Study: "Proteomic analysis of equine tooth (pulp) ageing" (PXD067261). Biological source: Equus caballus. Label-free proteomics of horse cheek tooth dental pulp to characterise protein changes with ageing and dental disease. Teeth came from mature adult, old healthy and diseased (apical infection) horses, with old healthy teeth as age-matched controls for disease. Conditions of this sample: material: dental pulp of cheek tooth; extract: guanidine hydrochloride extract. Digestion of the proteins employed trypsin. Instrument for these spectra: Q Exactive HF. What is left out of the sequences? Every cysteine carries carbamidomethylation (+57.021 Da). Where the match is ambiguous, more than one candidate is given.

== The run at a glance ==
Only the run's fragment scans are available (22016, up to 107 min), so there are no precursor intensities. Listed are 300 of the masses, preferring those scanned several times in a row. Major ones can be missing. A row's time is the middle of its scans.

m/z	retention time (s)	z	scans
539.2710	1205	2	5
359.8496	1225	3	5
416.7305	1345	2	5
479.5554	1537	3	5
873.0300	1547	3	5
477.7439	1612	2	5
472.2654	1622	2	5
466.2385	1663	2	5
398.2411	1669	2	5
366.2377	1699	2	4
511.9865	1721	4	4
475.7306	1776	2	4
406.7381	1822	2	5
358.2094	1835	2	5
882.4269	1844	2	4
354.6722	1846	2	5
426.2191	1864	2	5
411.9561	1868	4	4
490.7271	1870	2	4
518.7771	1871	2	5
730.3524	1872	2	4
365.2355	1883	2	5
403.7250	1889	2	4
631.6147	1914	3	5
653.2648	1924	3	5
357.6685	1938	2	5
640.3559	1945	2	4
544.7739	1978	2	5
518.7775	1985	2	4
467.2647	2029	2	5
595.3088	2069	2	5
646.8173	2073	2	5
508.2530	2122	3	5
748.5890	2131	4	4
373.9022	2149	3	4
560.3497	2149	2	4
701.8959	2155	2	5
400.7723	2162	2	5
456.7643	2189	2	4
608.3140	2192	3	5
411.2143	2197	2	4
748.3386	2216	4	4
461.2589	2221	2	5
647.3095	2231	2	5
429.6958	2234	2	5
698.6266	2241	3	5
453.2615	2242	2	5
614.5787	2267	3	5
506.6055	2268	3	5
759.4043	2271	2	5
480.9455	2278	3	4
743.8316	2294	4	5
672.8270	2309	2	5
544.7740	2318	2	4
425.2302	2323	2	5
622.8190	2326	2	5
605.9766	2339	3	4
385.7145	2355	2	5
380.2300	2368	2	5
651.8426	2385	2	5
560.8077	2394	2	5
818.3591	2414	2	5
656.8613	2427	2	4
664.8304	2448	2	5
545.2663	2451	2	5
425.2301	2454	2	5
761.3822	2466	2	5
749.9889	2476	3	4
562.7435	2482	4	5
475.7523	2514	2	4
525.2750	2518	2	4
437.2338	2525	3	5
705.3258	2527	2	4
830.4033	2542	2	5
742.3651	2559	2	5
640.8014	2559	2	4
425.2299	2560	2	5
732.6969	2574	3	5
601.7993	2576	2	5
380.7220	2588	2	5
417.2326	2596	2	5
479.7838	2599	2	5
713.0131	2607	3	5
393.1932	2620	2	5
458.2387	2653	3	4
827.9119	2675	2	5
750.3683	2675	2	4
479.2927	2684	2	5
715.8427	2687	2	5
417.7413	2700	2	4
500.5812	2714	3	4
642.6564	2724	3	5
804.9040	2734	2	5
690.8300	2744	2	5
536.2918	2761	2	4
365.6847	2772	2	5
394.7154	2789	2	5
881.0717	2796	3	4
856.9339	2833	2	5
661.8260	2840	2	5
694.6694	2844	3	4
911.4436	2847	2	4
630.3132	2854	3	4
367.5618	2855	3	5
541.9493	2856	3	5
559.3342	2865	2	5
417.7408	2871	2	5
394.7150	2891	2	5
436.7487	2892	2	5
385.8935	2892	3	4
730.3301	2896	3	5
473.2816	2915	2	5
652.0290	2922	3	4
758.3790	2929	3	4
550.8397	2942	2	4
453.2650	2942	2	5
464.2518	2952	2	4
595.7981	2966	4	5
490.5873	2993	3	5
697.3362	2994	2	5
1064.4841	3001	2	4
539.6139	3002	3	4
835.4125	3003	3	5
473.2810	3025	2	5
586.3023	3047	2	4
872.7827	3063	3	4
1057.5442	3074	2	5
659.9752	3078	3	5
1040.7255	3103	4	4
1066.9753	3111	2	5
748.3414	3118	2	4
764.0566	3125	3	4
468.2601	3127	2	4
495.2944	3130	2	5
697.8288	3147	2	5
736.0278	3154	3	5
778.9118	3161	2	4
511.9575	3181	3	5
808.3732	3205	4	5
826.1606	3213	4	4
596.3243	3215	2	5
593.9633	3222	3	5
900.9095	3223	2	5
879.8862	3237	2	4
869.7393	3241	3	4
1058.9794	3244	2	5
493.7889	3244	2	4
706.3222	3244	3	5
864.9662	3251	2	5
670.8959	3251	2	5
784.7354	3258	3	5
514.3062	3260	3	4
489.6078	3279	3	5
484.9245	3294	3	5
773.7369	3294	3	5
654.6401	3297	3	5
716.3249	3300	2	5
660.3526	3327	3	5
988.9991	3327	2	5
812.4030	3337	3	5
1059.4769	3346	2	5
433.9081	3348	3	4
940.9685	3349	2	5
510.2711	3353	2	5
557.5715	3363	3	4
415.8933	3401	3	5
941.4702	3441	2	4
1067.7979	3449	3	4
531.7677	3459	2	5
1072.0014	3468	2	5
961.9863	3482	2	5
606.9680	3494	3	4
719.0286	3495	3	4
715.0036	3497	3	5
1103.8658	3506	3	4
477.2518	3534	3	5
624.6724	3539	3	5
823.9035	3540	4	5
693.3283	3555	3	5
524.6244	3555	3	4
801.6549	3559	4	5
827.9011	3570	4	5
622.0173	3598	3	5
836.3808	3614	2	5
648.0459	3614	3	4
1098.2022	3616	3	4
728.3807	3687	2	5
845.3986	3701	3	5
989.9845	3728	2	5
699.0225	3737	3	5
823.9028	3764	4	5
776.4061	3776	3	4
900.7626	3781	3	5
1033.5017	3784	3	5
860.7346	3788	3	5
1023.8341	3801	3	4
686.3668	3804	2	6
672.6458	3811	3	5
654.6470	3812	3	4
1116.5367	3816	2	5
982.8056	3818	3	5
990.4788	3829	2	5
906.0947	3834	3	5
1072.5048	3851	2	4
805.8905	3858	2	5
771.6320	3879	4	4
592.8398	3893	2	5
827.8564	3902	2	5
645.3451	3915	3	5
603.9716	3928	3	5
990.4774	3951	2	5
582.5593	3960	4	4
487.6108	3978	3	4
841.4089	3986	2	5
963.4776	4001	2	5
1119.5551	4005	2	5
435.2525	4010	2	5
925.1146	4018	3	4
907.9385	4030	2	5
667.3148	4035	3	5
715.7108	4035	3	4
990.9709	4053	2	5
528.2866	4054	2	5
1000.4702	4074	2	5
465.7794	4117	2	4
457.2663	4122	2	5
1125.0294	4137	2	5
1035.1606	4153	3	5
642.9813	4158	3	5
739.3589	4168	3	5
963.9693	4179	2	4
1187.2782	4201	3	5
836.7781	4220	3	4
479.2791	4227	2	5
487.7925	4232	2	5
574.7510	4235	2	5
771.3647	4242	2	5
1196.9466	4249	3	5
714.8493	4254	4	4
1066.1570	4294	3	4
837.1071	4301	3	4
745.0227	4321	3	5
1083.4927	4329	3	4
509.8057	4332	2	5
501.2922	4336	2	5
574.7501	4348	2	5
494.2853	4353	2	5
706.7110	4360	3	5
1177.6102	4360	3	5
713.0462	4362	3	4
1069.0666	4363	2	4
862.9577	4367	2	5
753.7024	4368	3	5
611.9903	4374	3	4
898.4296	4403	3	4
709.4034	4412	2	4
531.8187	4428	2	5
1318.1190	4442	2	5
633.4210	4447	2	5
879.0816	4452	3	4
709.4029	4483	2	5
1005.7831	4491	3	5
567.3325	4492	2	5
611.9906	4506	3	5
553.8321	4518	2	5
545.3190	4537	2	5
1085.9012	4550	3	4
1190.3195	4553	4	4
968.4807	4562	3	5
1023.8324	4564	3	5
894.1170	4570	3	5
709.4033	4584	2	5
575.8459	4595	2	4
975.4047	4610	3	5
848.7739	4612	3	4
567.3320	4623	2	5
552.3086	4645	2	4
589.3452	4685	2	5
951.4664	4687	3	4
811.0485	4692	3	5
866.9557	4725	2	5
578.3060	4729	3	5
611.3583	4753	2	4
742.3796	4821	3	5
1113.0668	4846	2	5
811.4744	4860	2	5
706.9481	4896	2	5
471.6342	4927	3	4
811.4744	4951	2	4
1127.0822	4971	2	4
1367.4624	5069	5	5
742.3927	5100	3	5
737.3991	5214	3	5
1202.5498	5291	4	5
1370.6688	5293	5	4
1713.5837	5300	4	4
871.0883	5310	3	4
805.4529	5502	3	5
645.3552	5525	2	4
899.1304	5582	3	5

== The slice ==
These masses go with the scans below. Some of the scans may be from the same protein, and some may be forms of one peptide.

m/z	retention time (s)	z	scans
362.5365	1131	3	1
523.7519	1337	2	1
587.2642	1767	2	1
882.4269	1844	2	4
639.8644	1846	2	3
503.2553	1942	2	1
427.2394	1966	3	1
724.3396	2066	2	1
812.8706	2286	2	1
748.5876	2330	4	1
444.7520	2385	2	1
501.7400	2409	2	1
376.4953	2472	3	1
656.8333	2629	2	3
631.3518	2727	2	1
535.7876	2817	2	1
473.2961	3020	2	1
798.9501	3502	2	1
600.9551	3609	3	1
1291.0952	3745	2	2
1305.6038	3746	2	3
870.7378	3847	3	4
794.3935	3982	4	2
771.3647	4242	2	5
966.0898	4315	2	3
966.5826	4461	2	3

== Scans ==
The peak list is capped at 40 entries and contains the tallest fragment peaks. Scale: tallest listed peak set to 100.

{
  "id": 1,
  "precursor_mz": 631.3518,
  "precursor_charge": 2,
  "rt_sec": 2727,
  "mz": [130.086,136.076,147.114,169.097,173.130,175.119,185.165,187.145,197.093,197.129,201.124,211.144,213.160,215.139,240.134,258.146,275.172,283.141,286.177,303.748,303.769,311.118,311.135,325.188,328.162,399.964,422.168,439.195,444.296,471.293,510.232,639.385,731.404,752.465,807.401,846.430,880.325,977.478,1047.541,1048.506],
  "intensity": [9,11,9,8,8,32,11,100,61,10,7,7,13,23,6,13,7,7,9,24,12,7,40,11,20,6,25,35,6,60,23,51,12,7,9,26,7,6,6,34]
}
Suggested sequence: VN[Ammonia-loss]NQALPAPVQK (0.55); VNNQ[Ammonia-loss]ALPAPVQK (0.15); something else (0.30)
Source protein: a variant or close relative of Immunoglobulin heavy constant mu (IGHM, A0A5F5PLA4), if the peptide is right
Annotation (first sequence): 147.114 = y1+, 275.172 = y2+, 471.293 = y4+, 639.385 = y6+, 752.465 = y7+, 197.093 = b2+, 311.135 = b3+, 439.195 = b4+, 510.232 = b5+, 130.086 = y1-NH3+, 258.146 = y2-NH3+, 422.168 = b4-NH3+, 169.097 = a2+, 283.141 = a3+, 197.129 = int(PV), 211.144 = int(LP), 325.188 = int(PVQ)

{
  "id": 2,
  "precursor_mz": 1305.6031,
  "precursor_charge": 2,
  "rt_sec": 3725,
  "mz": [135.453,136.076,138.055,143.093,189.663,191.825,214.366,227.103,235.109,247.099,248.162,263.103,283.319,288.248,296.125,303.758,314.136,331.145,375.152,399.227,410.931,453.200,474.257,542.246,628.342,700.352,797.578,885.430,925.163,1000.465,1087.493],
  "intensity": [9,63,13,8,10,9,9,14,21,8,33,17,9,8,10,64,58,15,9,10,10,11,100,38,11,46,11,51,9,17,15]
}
Suggested sequence: DFYPTDIDIEWKSN[Deamidated]GQPEPETK (0.85); something else (0.15)
Source protein: a variant or close relative of Immunoglobulin heavy constant mu (IGHM, A0A5F5PLA4)
Annotation: 248.162 = y2+, 474.257 = y4+, 700.352 = y6+, 885.430 = y8+, 1000.465 = y9+, 1087.493 = y10+, 263.103 = b2+, 235.109 = a2+, 227.103 = int(PE), 296.125 = int(PTD-H2O), 314.136 = int(PTD), 453.200 = int(PEPE), 542.246 = int(PTDID), 136.076 = Imm-Y

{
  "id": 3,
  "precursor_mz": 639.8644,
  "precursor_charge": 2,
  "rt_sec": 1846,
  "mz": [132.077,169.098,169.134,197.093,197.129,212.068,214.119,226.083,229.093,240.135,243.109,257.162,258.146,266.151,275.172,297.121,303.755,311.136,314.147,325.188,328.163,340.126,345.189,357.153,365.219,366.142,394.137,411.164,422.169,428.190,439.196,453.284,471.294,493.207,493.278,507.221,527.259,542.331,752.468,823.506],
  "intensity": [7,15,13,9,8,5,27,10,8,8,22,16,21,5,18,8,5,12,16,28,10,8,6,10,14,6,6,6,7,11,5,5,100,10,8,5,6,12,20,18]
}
Suggested sequence: VNNQALPAPVQK (0.99)
Source protein: a variant or close relative of Immunoglobulin heavy constant mu (IGHM, A0A5F5PLA4)
Annotation: 275.172 = y2+, 471.294 = y4+, 542.331 = y5+, 752.468 = y7+, 823.506 = y8+, 214.119 = b2+, 328.163 = b3+, 527.259 = b5+, 257.162 = y2-H2O+, 258.146 = y2-NH3+, 453.284 = y4-H2O+, 197.093 = b2-NH3+, 311.136 = b3-NH3+, 439.196 = b4-NH3+, 169.098 = int(PA), 169.134 = int(PV-CO), 197.129 = int(PV), 229.093 = int(NN), 243.109 = int(NQ), 266.151 = int(PAP), 314.147 = int(NQA), 325.188 = int(PVQ), 357.153 = int(NNQ), 365.219 = int(PAPV), 428.190 = int(NNQA), 493.278 = int(PAPVQ)

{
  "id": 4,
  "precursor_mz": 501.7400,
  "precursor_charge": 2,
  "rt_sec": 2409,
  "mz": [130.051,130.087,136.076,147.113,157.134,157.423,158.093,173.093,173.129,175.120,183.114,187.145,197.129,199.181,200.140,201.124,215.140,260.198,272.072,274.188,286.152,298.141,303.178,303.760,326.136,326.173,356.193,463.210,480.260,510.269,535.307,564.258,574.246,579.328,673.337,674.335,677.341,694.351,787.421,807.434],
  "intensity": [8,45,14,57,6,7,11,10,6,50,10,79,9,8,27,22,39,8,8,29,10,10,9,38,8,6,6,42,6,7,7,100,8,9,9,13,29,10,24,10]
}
Suggested sequence: EAEPLCQR (0.65); something else (0.35)
Source protein: a variant or close relative of Kinesin light chain (KLC1, A0A9L0RPB1), if the peptide is right
Annotation: 175.120 = y1+, 303.178 = y2+, 463.210 = y3+, 673.337 = y5+, 158.093 = y1-NH3+, 286.152 = y2-NH3+, 173.093 = a2+

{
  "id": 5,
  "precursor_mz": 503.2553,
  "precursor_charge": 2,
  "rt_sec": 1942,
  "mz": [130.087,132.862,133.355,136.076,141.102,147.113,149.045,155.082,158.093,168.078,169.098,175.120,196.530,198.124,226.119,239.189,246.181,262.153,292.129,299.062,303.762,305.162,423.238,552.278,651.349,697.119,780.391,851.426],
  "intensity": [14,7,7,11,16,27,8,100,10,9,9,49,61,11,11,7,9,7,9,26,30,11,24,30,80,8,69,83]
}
Suggested sequence: GPAEVETFR (0.99)
Source protein: Leukocyte associated immunoglobulin like receptor 1 (LOC102149211, A0A9L0TA95)
Annotation: 175.120 = y1+, 423.238 = y3+, 552.278 = y4+, 651.349 = y5+, 780.391 = y6+, 851.426 = y7+, 155.082 = b2+, 226.119 = b3+, 158.093 = y1-NH3+, 305.162 = y2-NH3+, 198.124 = a3+, 141.102 = int(PA-CO), 169.098 = int(PA)

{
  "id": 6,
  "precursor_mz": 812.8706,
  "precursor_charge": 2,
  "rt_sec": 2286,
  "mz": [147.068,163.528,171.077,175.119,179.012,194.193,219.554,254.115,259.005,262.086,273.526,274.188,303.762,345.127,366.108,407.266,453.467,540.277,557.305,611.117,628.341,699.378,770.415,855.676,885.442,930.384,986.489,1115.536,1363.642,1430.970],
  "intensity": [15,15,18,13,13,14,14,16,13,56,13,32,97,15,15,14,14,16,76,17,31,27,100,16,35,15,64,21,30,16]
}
Suggested sequence: TCTFETDAAAPGEVR (0.99)
Source protein: Receptor-type tyrosine-protein phosphatase C (PTPRC, A0A3Q2HB55)
Annotation: 175.119 = y1+, 274.188 = y2+, 557.305 = y5+, 628.341 = y6+, 699.378 = y7+, 770.415 = y8+, 885.442 = y9+, 986.489 = y10+, 1115.536 = y11+, 1363.642 = y13+, 262.086 = b2+, 540.277 = y5-NH3+, 345.127 = b3-H2O+

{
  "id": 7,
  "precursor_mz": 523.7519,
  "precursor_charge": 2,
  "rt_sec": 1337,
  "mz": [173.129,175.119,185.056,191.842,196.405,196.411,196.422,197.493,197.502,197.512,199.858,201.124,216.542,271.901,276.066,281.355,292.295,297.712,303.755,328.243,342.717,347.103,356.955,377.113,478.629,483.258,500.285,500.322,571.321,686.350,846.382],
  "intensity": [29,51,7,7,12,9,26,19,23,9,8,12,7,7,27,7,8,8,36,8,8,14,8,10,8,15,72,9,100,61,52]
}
Suggested sequence: VTCDAPVER (0.99)
Source protein: Receptor-type tyrosine-protein phosphatase C (PTPRC, A0A3Q2HB55)
Annotation: 175.119 = y1+, 500.285 = y4+, 571.321 = y5+, 686.350 = y6+, 846.382 = y7+, 201.124 = b2+, 483.258 = y4-NH3+, 173.129 = a2+, 276.066 = int(CD), 347.103 = int(CDA), 377.113 = int(TCD)

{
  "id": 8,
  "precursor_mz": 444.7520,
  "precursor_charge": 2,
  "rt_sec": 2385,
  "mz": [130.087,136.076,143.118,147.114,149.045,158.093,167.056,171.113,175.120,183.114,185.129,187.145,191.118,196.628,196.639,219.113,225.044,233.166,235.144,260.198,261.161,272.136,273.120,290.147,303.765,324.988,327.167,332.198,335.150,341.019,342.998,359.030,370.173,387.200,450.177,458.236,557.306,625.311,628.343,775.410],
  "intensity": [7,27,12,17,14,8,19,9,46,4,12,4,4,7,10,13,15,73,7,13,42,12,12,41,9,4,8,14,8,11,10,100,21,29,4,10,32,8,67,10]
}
Suggested sequence: LFAVAPN[Deamidated]R (0.98)
Source protein: Collagen alpha-2(VI) chain (COL6A2, A0A9L0T114)
Annotation: 175.120 = y1+, 290.147 = y2+, 387.200 = y3+, 458.236 = y4+, 557.306 = y5+, 628.343 = y6+, 775.410 = y7+, 261.161 = b2+, 332.198 = b3+, 158.093 = y1-NH3+, 272.136 = y2-H2O+, 273.120 = y2-NH3+, 370.173 = y3-NH3+, 233.166 = a2+, 143.118 = int(AV-CO), 171.113 = int(AV), 191.118 = int(FA-CO), 219.113 = int(FA)

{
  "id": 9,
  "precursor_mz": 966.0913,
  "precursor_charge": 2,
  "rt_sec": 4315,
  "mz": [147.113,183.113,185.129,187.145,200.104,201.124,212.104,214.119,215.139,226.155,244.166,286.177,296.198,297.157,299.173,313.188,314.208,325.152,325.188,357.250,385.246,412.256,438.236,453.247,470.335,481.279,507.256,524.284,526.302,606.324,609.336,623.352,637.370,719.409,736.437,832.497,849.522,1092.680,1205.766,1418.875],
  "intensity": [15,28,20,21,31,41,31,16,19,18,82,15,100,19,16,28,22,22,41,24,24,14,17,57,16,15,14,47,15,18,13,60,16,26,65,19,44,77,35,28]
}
Suggested sequence: VTIAQGGVLPNIQAVLLPK (0.99)
Source protein: H2A clustered histone 19 (A0A9L0RJJ9)
Annotation: 147.113 = y1+, 244.166 = y2+, 357.250 = y3+, 470.335 = y4+, 1092.680 = y10+, 1205.766 = y11+, 1418.875 = y14+, 201.124 = b2+, 314.208 = b3+, 385.246 = b4+, 226.155 = y2-H2O+, 183.113 = b2-H2O+, 296.198 = b3-H2O+, 609.336 = b7-H2O+, 185.129 = int(IA), 187.145 = int(TI-CO), 200.104 = int(AQ), 212.104 = int(PN), 214.119 = int(GGV), 215.139 = int(TI), 286.177 = int(TIA), 299.173 = int(QAV), 313.188 = int(IAQ), 325.188 = int(LPN), 412.256 = int(IQAV), 453.247 = int(PNIQ), 524.284 = int(PNIQA), 623.352 = int(PNIQAV)

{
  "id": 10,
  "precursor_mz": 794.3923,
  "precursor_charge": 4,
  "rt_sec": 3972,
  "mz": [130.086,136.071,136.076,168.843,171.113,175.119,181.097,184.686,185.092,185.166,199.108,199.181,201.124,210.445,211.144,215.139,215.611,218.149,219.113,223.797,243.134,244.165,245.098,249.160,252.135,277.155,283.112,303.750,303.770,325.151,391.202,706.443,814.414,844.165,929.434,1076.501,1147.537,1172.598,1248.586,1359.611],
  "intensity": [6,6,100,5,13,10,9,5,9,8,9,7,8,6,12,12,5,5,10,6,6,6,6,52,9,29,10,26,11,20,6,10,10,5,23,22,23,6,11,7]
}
Suggested sequence: unidentified

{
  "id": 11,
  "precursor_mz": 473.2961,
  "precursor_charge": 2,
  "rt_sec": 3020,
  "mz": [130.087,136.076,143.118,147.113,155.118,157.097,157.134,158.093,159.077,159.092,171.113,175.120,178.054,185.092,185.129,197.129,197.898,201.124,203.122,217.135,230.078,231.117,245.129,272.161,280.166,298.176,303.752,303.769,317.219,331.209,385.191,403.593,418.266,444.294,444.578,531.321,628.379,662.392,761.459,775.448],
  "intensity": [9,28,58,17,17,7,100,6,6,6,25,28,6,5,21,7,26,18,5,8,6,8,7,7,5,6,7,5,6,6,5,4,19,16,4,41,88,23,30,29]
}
Suggested sequence: AIVMLTGLK (0.98)
Source protein: Receptor-type tyrosine-protein phosphatase C (PTPRC, A0A3Q2HB55)
Annotation: 147.113 = y1+, 317.219 = y3+, 418.266 = y4+, 662.392 = y6+, 761.459 = y7+, 185.129 = b2+, 130.087 = y1-NH3+, 201.124 = y4-NH3++, 157.134 = a2+, 272.161 = int(LTG)

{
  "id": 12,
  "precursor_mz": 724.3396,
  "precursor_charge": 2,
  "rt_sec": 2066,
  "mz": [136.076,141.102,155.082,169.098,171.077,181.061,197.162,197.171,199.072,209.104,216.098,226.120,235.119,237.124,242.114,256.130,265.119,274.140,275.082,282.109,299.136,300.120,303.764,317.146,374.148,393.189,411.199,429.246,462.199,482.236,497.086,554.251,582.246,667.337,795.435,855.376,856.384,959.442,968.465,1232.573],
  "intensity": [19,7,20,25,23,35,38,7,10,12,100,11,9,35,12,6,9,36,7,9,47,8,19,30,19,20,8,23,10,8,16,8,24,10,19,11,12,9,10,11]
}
Suggested sequence: SQTYICNVAHPAS (0.99)
Source protein: Immunoglobulin heavy constant mu (IGHM, A0A5F5PLA4)
Annotation: 274.140 = y3+, 411.199 = y4+, 482.236 = y5+, 855.376 = y8+, 968.465 = y9+, 1232.573 = y11+, 216.098 = b2+, 317.146 = b3+, 256.130 = y3-H2O+, 393.189 = y4-H2O+, 199.072 = b2-NH3+, 299.136 = b3-H2O+, 300.120 = b3-NH3+, 462.199 = b4-H2O+, 141.102 = int(PA-CO), 169.098 = int(PA), 209.104 = int(AH), 235.119 = int(HP), 237.124 = int(TY-CO), 265.119 = int(TY), 275.082 = int(CN), 374.148 = int(CNV), 136.076 = Imm-Y, 856.384 = y8+ iso1

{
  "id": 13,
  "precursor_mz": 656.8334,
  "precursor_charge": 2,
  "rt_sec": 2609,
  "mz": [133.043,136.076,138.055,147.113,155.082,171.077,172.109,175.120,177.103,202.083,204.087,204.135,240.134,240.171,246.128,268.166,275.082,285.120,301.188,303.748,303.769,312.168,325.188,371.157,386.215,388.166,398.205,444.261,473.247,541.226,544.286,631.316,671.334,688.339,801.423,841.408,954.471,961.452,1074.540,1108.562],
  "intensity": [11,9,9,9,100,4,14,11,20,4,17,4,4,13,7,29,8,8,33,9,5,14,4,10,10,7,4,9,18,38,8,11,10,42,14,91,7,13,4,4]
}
Suggested sequence: unidentified

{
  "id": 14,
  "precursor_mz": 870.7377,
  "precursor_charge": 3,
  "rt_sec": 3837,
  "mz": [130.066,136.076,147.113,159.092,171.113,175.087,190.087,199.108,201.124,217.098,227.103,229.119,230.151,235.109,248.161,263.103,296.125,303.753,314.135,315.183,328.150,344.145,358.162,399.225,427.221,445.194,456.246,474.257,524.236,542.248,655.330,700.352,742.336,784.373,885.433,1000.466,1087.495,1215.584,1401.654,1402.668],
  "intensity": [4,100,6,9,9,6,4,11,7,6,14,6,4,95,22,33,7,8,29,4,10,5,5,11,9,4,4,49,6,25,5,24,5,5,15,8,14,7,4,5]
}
The same neutral mass as scan 2, in a different charge state, but 2 min later. Shared peaks include that scan's b2+, y2+, y4+, y6+, y8+, y9+ and y10+.
Suggested sequence: DFYPTDIDIEWKSN[Deamidated]GQPEPETK (0.90)
Source protein: a variant or close relative of Immunoglobulin heavy constant mu (IGHM, A0A5F5PLA4)
Annotation: 147.113 = y1+, 248.161 = y2+, 474.257 = y4+, 700.352 = y6+, 885.433 = y8+, 1000.466 = y9+, 1087.495 = y10+, 1215.584 = y11+, 263.103 = b2+, 230.151 = y2-H2O+, 456.246 = y4-H2O+, 229.119 = y4-NH3++, 235.109 = a2+, 171.113 = int(PT-CO), 199.108 = int(PT), 227.103 = int(PE), 296.125 = int(PTD-H2O), 314.135 = int(PTD), 315.183 = int(WK), 328.150 = int(PET), 344.145 = int(DID), 358.162 = int(DIE), 427.221 = int(PTDI), 445.194 = int(TDID), 542.248 = int(PTDID), 655.330 = int(PTDIDI), 136.076 = Imm-Y, 159.092 = Imm-W

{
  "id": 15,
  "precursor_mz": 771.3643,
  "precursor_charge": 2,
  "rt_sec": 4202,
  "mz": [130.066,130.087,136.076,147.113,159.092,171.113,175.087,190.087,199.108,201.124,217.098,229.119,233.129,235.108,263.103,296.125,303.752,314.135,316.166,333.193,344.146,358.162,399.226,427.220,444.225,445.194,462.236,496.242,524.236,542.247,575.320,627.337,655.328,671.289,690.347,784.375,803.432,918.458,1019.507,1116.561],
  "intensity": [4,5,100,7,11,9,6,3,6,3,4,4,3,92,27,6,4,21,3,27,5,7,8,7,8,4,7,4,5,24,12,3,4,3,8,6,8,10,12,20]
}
Suggested sequence: DFYPTDIDIEWK (0.99)
Source protein: Immunoglobulin heavy constant mu (IGHM, A0A5F5PLA4)
Annotation: 147.113 = y1+, 333.193 = y2+, 462.236 = y3+, 575.320 = y4+, 690.347 = y5+, 803.432 = y6+, 918.458 = y7+, 1019.507 = y8+, 1116.561 = y9+, 263.103 = b2+, 130.087 = y1-NH3+, 316.166 = y2-NH3+, 444.225 = y3-H2O+, 235.108 = a2+, 171.113 = int(PT-CO), 199.108 = int(PT), 201.124 = int(DI-CO), 229.119 = int(DI), 296.125 = int(PTD-H2O), 314.135 = int(PTD), 344.146 = int(DID), 358.162 = int(DIE), 427.220 = int(PTDI), 445.194 = int(TDID), 542.247 = int(PTDID), 655.328 = int(PTDIDI), 136.076 = Imm-Y, 159.092 = Imm-W

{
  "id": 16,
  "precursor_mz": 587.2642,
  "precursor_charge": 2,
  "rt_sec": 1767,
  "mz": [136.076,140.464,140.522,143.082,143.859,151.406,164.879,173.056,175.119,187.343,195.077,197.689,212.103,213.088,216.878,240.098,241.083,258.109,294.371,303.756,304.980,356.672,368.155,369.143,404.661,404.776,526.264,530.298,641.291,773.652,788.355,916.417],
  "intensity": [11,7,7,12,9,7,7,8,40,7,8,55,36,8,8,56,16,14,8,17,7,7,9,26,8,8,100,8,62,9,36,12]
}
Suggested sequence: QEQFN[Deamidated]STYR (0.99)
Source protein: Immunoglobulin heavy constant mu (IGHM, A0A5F5PLA4)
Annotation: 175.119 = y1+, 526.264 = y4+, 641.291 = y5+, 788.355 = y6+, 916.417 = y7+, 258.109 = b2+, 240.098 = b2-H2O+, 241.083 = b2-NH3+, 368.155 = b3-H2O+, 369.143 = b3-NH3+, 136.076 = Imm-Y

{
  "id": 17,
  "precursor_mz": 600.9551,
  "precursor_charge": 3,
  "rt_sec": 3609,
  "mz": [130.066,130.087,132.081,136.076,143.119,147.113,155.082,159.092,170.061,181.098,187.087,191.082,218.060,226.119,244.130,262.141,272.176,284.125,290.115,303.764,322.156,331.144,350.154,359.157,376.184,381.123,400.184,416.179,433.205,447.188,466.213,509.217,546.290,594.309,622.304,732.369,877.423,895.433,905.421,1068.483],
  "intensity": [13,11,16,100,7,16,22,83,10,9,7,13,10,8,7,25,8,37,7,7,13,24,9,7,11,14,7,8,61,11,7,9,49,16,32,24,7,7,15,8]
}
Suggested sequence: KYCGLPGEYWLGNDK at M+1 (0.90)
Source protein: Fibrinogen beta chain (FGB, F6PH38)
Annotation: 147.113 = y1+, 262.141 = y2+, 376.184 = y3+, 433.205 = y4+, 546.290 = y5+, 732.369 = y6+, 895.433 = y7+, 509.217 = b4+, 622.304 = b5+, 905.421 = b8+, 1068.483 = b9+, 130.087 = y1-NH3+, 244.130 = y2-H2O+, 359.157 = y3-NH3+, 416.179 = y4-NH3+, 877.423 = y7-H2O+, 594.309 = a5+, 155.082 = int(PG), 218.060 = int(CG), 284.125 = int(PGE), 322.156 = int(YW-CO), 331.144 = int(CGL), 350.154 = int(YW), 381.123 = int(YCG), 400.184 = int(LGND), 447.188 = int(PGEY), 136.076 = Imm-Y, 159.092 = Imm-W

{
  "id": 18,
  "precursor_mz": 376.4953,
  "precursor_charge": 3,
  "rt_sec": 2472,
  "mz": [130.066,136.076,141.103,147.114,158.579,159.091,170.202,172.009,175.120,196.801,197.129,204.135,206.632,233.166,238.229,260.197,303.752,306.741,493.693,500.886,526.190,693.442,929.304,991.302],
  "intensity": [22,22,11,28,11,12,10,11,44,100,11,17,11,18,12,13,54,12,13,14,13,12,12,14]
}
Suggested sequence: not identified

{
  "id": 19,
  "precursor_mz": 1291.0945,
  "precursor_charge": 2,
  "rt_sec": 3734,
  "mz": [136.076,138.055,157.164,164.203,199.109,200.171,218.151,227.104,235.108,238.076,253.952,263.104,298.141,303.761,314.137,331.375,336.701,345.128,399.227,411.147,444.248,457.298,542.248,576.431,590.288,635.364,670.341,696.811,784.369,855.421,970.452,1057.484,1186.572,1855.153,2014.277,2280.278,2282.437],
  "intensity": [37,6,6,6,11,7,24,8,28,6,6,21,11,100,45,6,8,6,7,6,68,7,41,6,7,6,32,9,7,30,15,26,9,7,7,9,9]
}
Suggested sequence: DFYPTDIDIEWKSN[Deamidated]GQPEPEAK at M+1 (0.80); something else (0.20)
Source protein: Immunoglobulin heavy constant mu (IGHM, A0A5F5PLA4), if the peptide is right
Annotation: 218.151 = y2+, 444.248 = y4+, 670.341 = y6+, 855.421 = y8+, 970.452 = y9+, 1057.484 = y10+, 263.104 = b2+, 235.108 = a2+, 199.109 = int(PT), 227.104 = int(PE), 298.141 = int(PEA), 314.137 = int(PTD), 542.248 = int(PTDID), 136.076 = Imm-Y

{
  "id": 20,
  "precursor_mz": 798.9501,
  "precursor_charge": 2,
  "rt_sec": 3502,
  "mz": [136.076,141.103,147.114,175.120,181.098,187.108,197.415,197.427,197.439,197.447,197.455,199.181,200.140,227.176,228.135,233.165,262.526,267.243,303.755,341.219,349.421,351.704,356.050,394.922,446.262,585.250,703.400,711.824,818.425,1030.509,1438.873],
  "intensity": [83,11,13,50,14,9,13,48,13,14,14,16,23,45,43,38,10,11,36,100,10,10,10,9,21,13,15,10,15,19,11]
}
Suggested sequence: ILNLLPDDSVAPTTK (0.99)
Source protein: a variant or close relative of Serpin B10 (SERPINB10, A0A5F5PNC6)
Annotation: 147.114 = y1+, 446.262 = y4+, 703.400 = y7+, 818.425 = y8+, 1030.509 = y10+, 227.176 = b2+, 341.219 = b3+, 199.181 = a2+, 585.250 = int(PDDSVA)

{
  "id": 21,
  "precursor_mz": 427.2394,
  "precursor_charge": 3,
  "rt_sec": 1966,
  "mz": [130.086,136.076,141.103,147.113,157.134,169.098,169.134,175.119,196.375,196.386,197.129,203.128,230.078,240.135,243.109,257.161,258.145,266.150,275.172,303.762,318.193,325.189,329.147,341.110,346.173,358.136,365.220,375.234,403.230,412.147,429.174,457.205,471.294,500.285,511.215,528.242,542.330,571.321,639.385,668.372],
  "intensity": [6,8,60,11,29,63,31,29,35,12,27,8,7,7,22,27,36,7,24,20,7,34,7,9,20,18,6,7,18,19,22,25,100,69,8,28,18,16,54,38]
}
Against scan 3, this peptide measures about 0.98 Da heavier. Recurring here: that scan's y2+, y4+ and y5+. Moved by the same mass: scan 3's b3+ to 329.147, b5+ to 528.242.
Suggested sequence: VN[Deamidated]NQALPAPVQK (0.65); VNN[Deamidated]QALPAPVQK (0.30)
Source protein: a variant or close relative of Immunoglobulin heavy constant mu (IGHM, A0A5F5PLA4)
Annotation (first sequence): 147.113 = y1+, 275.172 = y2+, 471.294 = y4+, 542.330 = y5+, 639.385 = y6+, 329.147 = b3+, 457.205 = b4+, 528.242 = b5+, 130.086 = y1-NH3+, 257.161 = y2-H2O+, 258.145 = y2-NH3+, 511.215 = b5-NH3+, 266.150 = int(PAP), 325.189 = int(PVQ), 358.136 = int(N[Deamidated]NQ), 365.220 = int(PAPV), 429.174 = int(N[Deamidated]NQA)

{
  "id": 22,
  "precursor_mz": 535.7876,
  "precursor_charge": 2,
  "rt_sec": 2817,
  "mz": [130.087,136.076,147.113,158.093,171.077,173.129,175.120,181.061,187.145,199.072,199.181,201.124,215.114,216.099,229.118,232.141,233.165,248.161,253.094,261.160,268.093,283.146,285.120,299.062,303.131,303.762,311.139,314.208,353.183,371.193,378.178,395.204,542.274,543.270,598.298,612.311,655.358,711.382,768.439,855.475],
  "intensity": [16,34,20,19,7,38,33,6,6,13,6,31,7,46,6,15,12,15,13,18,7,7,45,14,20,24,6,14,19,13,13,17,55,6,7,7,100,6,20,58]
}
Suggested sequence: TNSILFYGR (0.99)
Source protein: Serpin B10 (SERPINB10, A0A5F5PNC6)
Annotation: 175.120 = y1+, 232.141 = y2+, 395.204 = y3+, 542.274 = y4+, 655.358 = y5+, 768.439 = y6+, 855.475 = y7+, 216.099 = b2+, 303.131 = b3+, 158.093 = y1-NH3+, 215.114 = y2-NH3+, 378.178 = y3-NH3+, 199.072 = b2-NH3+, 285.120 = b3-H2O+, 173.129 = int(SI-CO), 201.124 = int(SI), 233.165 = int(LF-CO), 261.160 = int(LF), 283.146 = int(FY-CO), 311.139 = int(FY), 314.208 = int(SIL), 136.076 = Imm-Y

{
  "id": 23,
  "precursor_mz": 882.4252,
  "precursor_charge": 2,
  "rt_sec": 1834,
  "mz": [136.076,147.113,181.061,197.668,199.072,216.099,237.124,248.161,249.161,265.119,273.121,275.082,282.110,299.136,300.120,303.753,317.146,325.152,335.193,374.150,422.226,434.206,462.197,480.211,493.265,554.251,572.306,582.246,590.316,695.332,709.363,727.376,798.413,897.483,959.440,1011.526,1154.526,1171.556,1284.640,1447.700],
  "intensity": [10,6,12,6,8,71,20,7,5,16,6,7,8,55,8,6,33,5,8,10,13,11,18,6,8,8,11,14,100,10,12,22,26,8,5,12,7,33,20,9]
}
Relative to scan 12, this peptide measures about 316.17 Da heavier. Recurring here: scan 12's b2+ and b3+. Moved by the same mass: scan 12's y3+ to 590.316 (y6+ here), y4+ to 727.376 (y7+ here), y5+ to 798.413 (y8+ here), y8+ to 1171.556 (y11+ here), y9+ to 1284.640 (y12+ here).
Suggested sequence: SQTYICNVAHPASSTK (0.99)
Source protein: Immunoglobulin heavy constant mu (IGHM, A0A5F5PLA4)
Annotation: 147.113 = y1+, 248.161 = y2+, 335.193 = y3+, 422.226 = y4+, 493.265 = y5+, 590.316 = y6+, 727.376 = y7+, 798.413 = y8+, 897.483 = y9+, 1011.526 = y10+, 1171.556 = y11+, 1284.640 = y12+, 1447.700 = y13+, 216.099 = b2+, 317.146 = b3+, 480.211 = b4+, 572.306 = y6-H2O+, 709.363 = y7-H2O+, 1154.526 = y11-NH3+, 199.072 = b2-NH3+, 299.136 = b3-H2O+, 300.120 = b3-NH3+, 462.197 = b4-H2O+, 237.124 = int(TY-CO), 265.119 = int(TY), 275.082 = int(CN), 374.150 = int(CNV), 136.076 = Imm-Y

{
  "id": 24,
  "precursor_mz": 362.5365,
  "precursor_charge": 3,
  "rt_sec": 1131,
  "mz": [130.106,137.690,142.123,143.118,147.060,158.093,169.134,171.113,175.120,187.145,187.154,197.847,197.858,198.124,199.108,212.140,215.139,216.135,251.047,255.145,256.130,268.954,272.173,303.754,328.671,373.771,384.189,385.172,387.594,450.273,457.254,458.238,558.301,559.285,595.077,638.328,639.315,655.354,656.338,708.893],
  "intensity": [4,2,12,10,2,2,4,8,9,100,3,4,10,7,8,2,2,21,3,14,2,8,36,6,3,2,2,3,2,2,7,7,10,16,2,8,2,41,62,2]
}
Suggested sequence: TISKPTGQ[Deamidated]PR (0.98)
Source protein: Immunoglobulin heavy constant mu (IGHM, A0A5F5PLA4)
Annotation: 175.120 = y1+, 272.173 = y2+, 458.238 = y4+, 559.285 = y5+, 656.338 = y6+, 328.671 = y6++, 215.139 = b2+, 158.093 = y1-NH3+, 255.145 = y2-NH3+, 384.189 = y3-NH3+, 638.328 = y6-H2O+, 639.315 = y6-NH3+, 187.145 = a2+, 171.113 = int(PT-CO), 198.124 = int(SK-H2O), 199.108 = int(PT), 216.135 = int(SK), 256.130 = int(PTG), 385.172 = int(PTGQ[Deamidated])

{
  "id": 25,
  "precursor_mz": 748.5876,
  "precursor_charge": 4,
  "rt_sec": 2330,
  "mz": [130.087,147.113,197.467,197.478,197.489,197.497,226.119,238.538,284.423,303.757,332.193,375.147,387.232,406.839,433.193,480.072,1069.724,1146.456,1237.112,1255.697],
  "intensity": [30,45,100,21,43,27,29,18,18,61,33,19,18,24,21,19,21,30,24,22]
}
Suggested sequence: unidentified

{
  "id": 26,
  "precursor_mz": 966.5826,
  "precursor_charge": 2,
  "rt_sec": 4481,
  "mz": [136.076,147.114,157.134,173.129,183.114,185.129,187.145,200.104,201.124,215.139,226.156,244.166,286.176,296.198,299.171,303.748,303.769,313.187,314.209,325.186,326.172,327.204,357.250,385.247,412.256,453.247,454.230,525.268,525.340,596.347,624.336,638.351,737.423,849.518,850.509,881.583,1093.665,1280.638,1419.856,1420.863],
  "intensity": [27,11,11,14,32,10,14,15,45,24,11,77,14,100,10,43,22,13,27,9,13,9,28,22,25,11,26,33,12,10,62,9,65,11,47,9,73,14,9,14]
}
Relative to scan 9, the neutral mass is about 0.98 Da heavier. Recurring here: scan 9's b2+, b3+, b4+, y1+, y2+ and y3+. Moved by the same mass: that scan's y10+ to 1093.665, y14+ to 1419.856.
Suggested sequence: VTIAQGGVLPN[Deamidated]IQAVLLPK (0.95)
Source protein: H2A clustered histone 19 (A0A9L0RJJ9)
Annotation: 147.114 = y1+, 244.166 = y2+, 357.250 = y3+, 881.583 = y8+, 1093.665 = y10+, 1419.856 = y14+, 201.124 = b2+, 314.209 = b3+, 385.247 = b4+, 226.156 = y2-H2O+, 183.114 = b2-H2O+, 296.198 = b3-H2O+, 173.129 = a2+, 157.134 = int(IA-CO), 185.129 = int(IA), 187.145 = int(TI-CO), 200.104 = int(AQ), 215.139 = int(TI), 286.176 = int(TIA), 299.171 = int(QAV), 313.187 = int(IAQ), 326.172 = int(LPN[Deamidated]), 327.204 = int(GGVL), 412.256 = int(IQAV), 454.230 = int(PN[Deamidated]IQ), 525.268 = int(PN[Deamidated]IQA), 624.336 = int(PN[Deamidated]IQAV), 1420.863 = y14+ iso1

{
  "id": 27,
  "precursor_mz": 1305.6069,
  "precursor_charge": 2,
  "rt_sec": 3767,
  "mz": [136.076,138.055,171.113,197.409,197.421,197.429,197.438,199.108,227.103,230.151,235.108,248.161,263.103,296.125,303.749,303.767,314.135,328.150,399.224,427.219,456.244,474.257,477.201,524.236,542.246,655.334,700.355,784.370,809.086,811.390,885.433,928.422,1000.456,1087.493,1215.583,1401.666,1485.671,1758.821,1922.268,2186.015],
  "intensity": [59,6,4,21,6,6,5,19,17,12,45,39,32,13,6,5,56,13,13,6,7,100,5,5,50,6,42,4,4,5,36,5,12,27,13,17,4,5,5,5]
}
Same precursor as scan 2. Shared peaks include scan 2's b2+, y2+, y4+, y6+, y8+, y9+ and y10+.
Suggested sequence: DFYPTDIDIEWKSN[Deamidated]GQPEPETK (0.90)
Source protein: a variant or close relative of Immunoglobulin heavy constant mu (IGHM, A0A5F5PLA4)
Annotation: 248.161 = y2+, 474.257 = y4+, 700.355 = y6+, 885.433 = y8+, 1000.456 = y9+, 1087.493 = y10+, 1215.583 = y11+, 1401.666 = y12+, 1758.821 = y15+, 263.103 = b2+, 230.151 = y2-H2O+, 456.244 = y4-H2O+, 811.390 = y7-NH3+, 235.108 = a2+, 171.113 = int(PT-CO), 199.108 = int(PT), 227.103 = int(PE), 296.125 = int(PTD-H2O), 314.135 = int(PTD), 328.150 = int(PET), 427.219 = int(PTDI), 477.201 = int(YPTD), 542.246 = int(PTDID), 655.334 = int(PTDIDI), 136.076 = Imm-Y

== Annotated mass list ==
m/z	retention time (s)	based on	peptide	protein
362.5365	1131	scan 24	TISKPTGQ[Deamidated]PR	IGHM
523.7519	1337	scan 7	VTCDAPVER	PTPRC
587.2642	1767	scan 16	QEQFN[Deamidated]STYR	IGHM
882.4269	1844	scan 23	SQTYICNVAHPASSTK	IGHM
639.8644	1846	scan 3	VNNQALPAPVQK	a variant or close relative of IGHM
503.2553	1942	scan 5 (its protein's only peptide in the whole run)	GPAEVETFR	Leukocyte associated immunoglobulin like receptor 1 (A0A9L0TA95) (rests on one peptide)
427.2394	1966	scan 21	VN[Deamidated]NQALPAPVQK (site uncertain)	a variant or close relative of IGHM
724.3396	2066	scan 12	SQTYICNVAHPAS	IGHM
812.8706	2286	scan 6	TCTFETDAAAPGEVR	PTPRC
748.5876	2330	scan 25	unknown	-
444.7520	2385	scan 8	LFAVAPN[Deamidated]R	COL6A2
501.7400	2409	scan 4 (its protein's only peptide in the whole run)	EAEPLCQR (uncertain)	a variant or close relative of KLC1, if the peptide is right (rests on one peptide)
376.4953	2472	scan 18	unknown	-
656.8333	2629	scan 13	unknown	-
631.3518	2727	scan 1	VN[Ammonia-loss]NQALPAPVQK (uncertain)	a variant or close relative of IGHM, if the peptide is right
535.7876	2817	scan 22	TNSILFYGR	SERPINB10
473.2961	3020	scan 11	AIVMLTGLK	PTPRC
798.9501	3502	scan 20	ILNLLPDDSVAPTTK	a variant or close relative of SERPINB10
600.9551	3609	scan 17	KYCGLPGEYWLGNDK at M+1	FGB
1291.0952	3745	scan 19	DFYPTDIDIEWKSN[Deamidated]GQPEPEAK at M+1 (uncertain)	IGHM, if the peptide is right
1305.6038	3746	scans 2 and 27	DFYPTDIDIEWKSN[Deamidated]GQPEPETK	a variant or close relative of IGHM
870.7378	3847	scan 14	DFYPTDIDIEWKSN[Deamidated]GQPEPETK	a variant or close relative of IGHM
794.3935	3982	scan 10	unknown	-
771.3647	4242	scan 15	DFYPTDIDIEWK	IGHM
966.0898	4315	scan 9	VTIAQGGVLPNIQAVLLPK	H2A clustered histone 19 (A0A9L0RJJ9)
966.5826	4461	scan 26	VTIAQGGVLPN[Deamidated]IQAVLLPK	H2A clustered histone 19 (A0A9L0RJJ9)

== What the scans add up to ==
- Scans 2, 3, 12, 14, 15, 16, 21, 23, 24 and 27: 7 peptides of Immunoglobulin heavy constant mu (IGHM, A0A5F5PLA4) or of its close relatives. Scans 1 and 19 may belong here too.
- Scans 6, 7 and 11: 3 peptides of Receptor-type tyrosine-protein phosphatase C (PTPRC, A0A3Q2HB55). These scans cover residues 512-526, 540-548 and 1093-1101 of its 1341 residues.
- Scans 20 and 22: 2 peptides of Serpin B10 (SERPINB10, A0A5F5PNC6) or of its close relatives.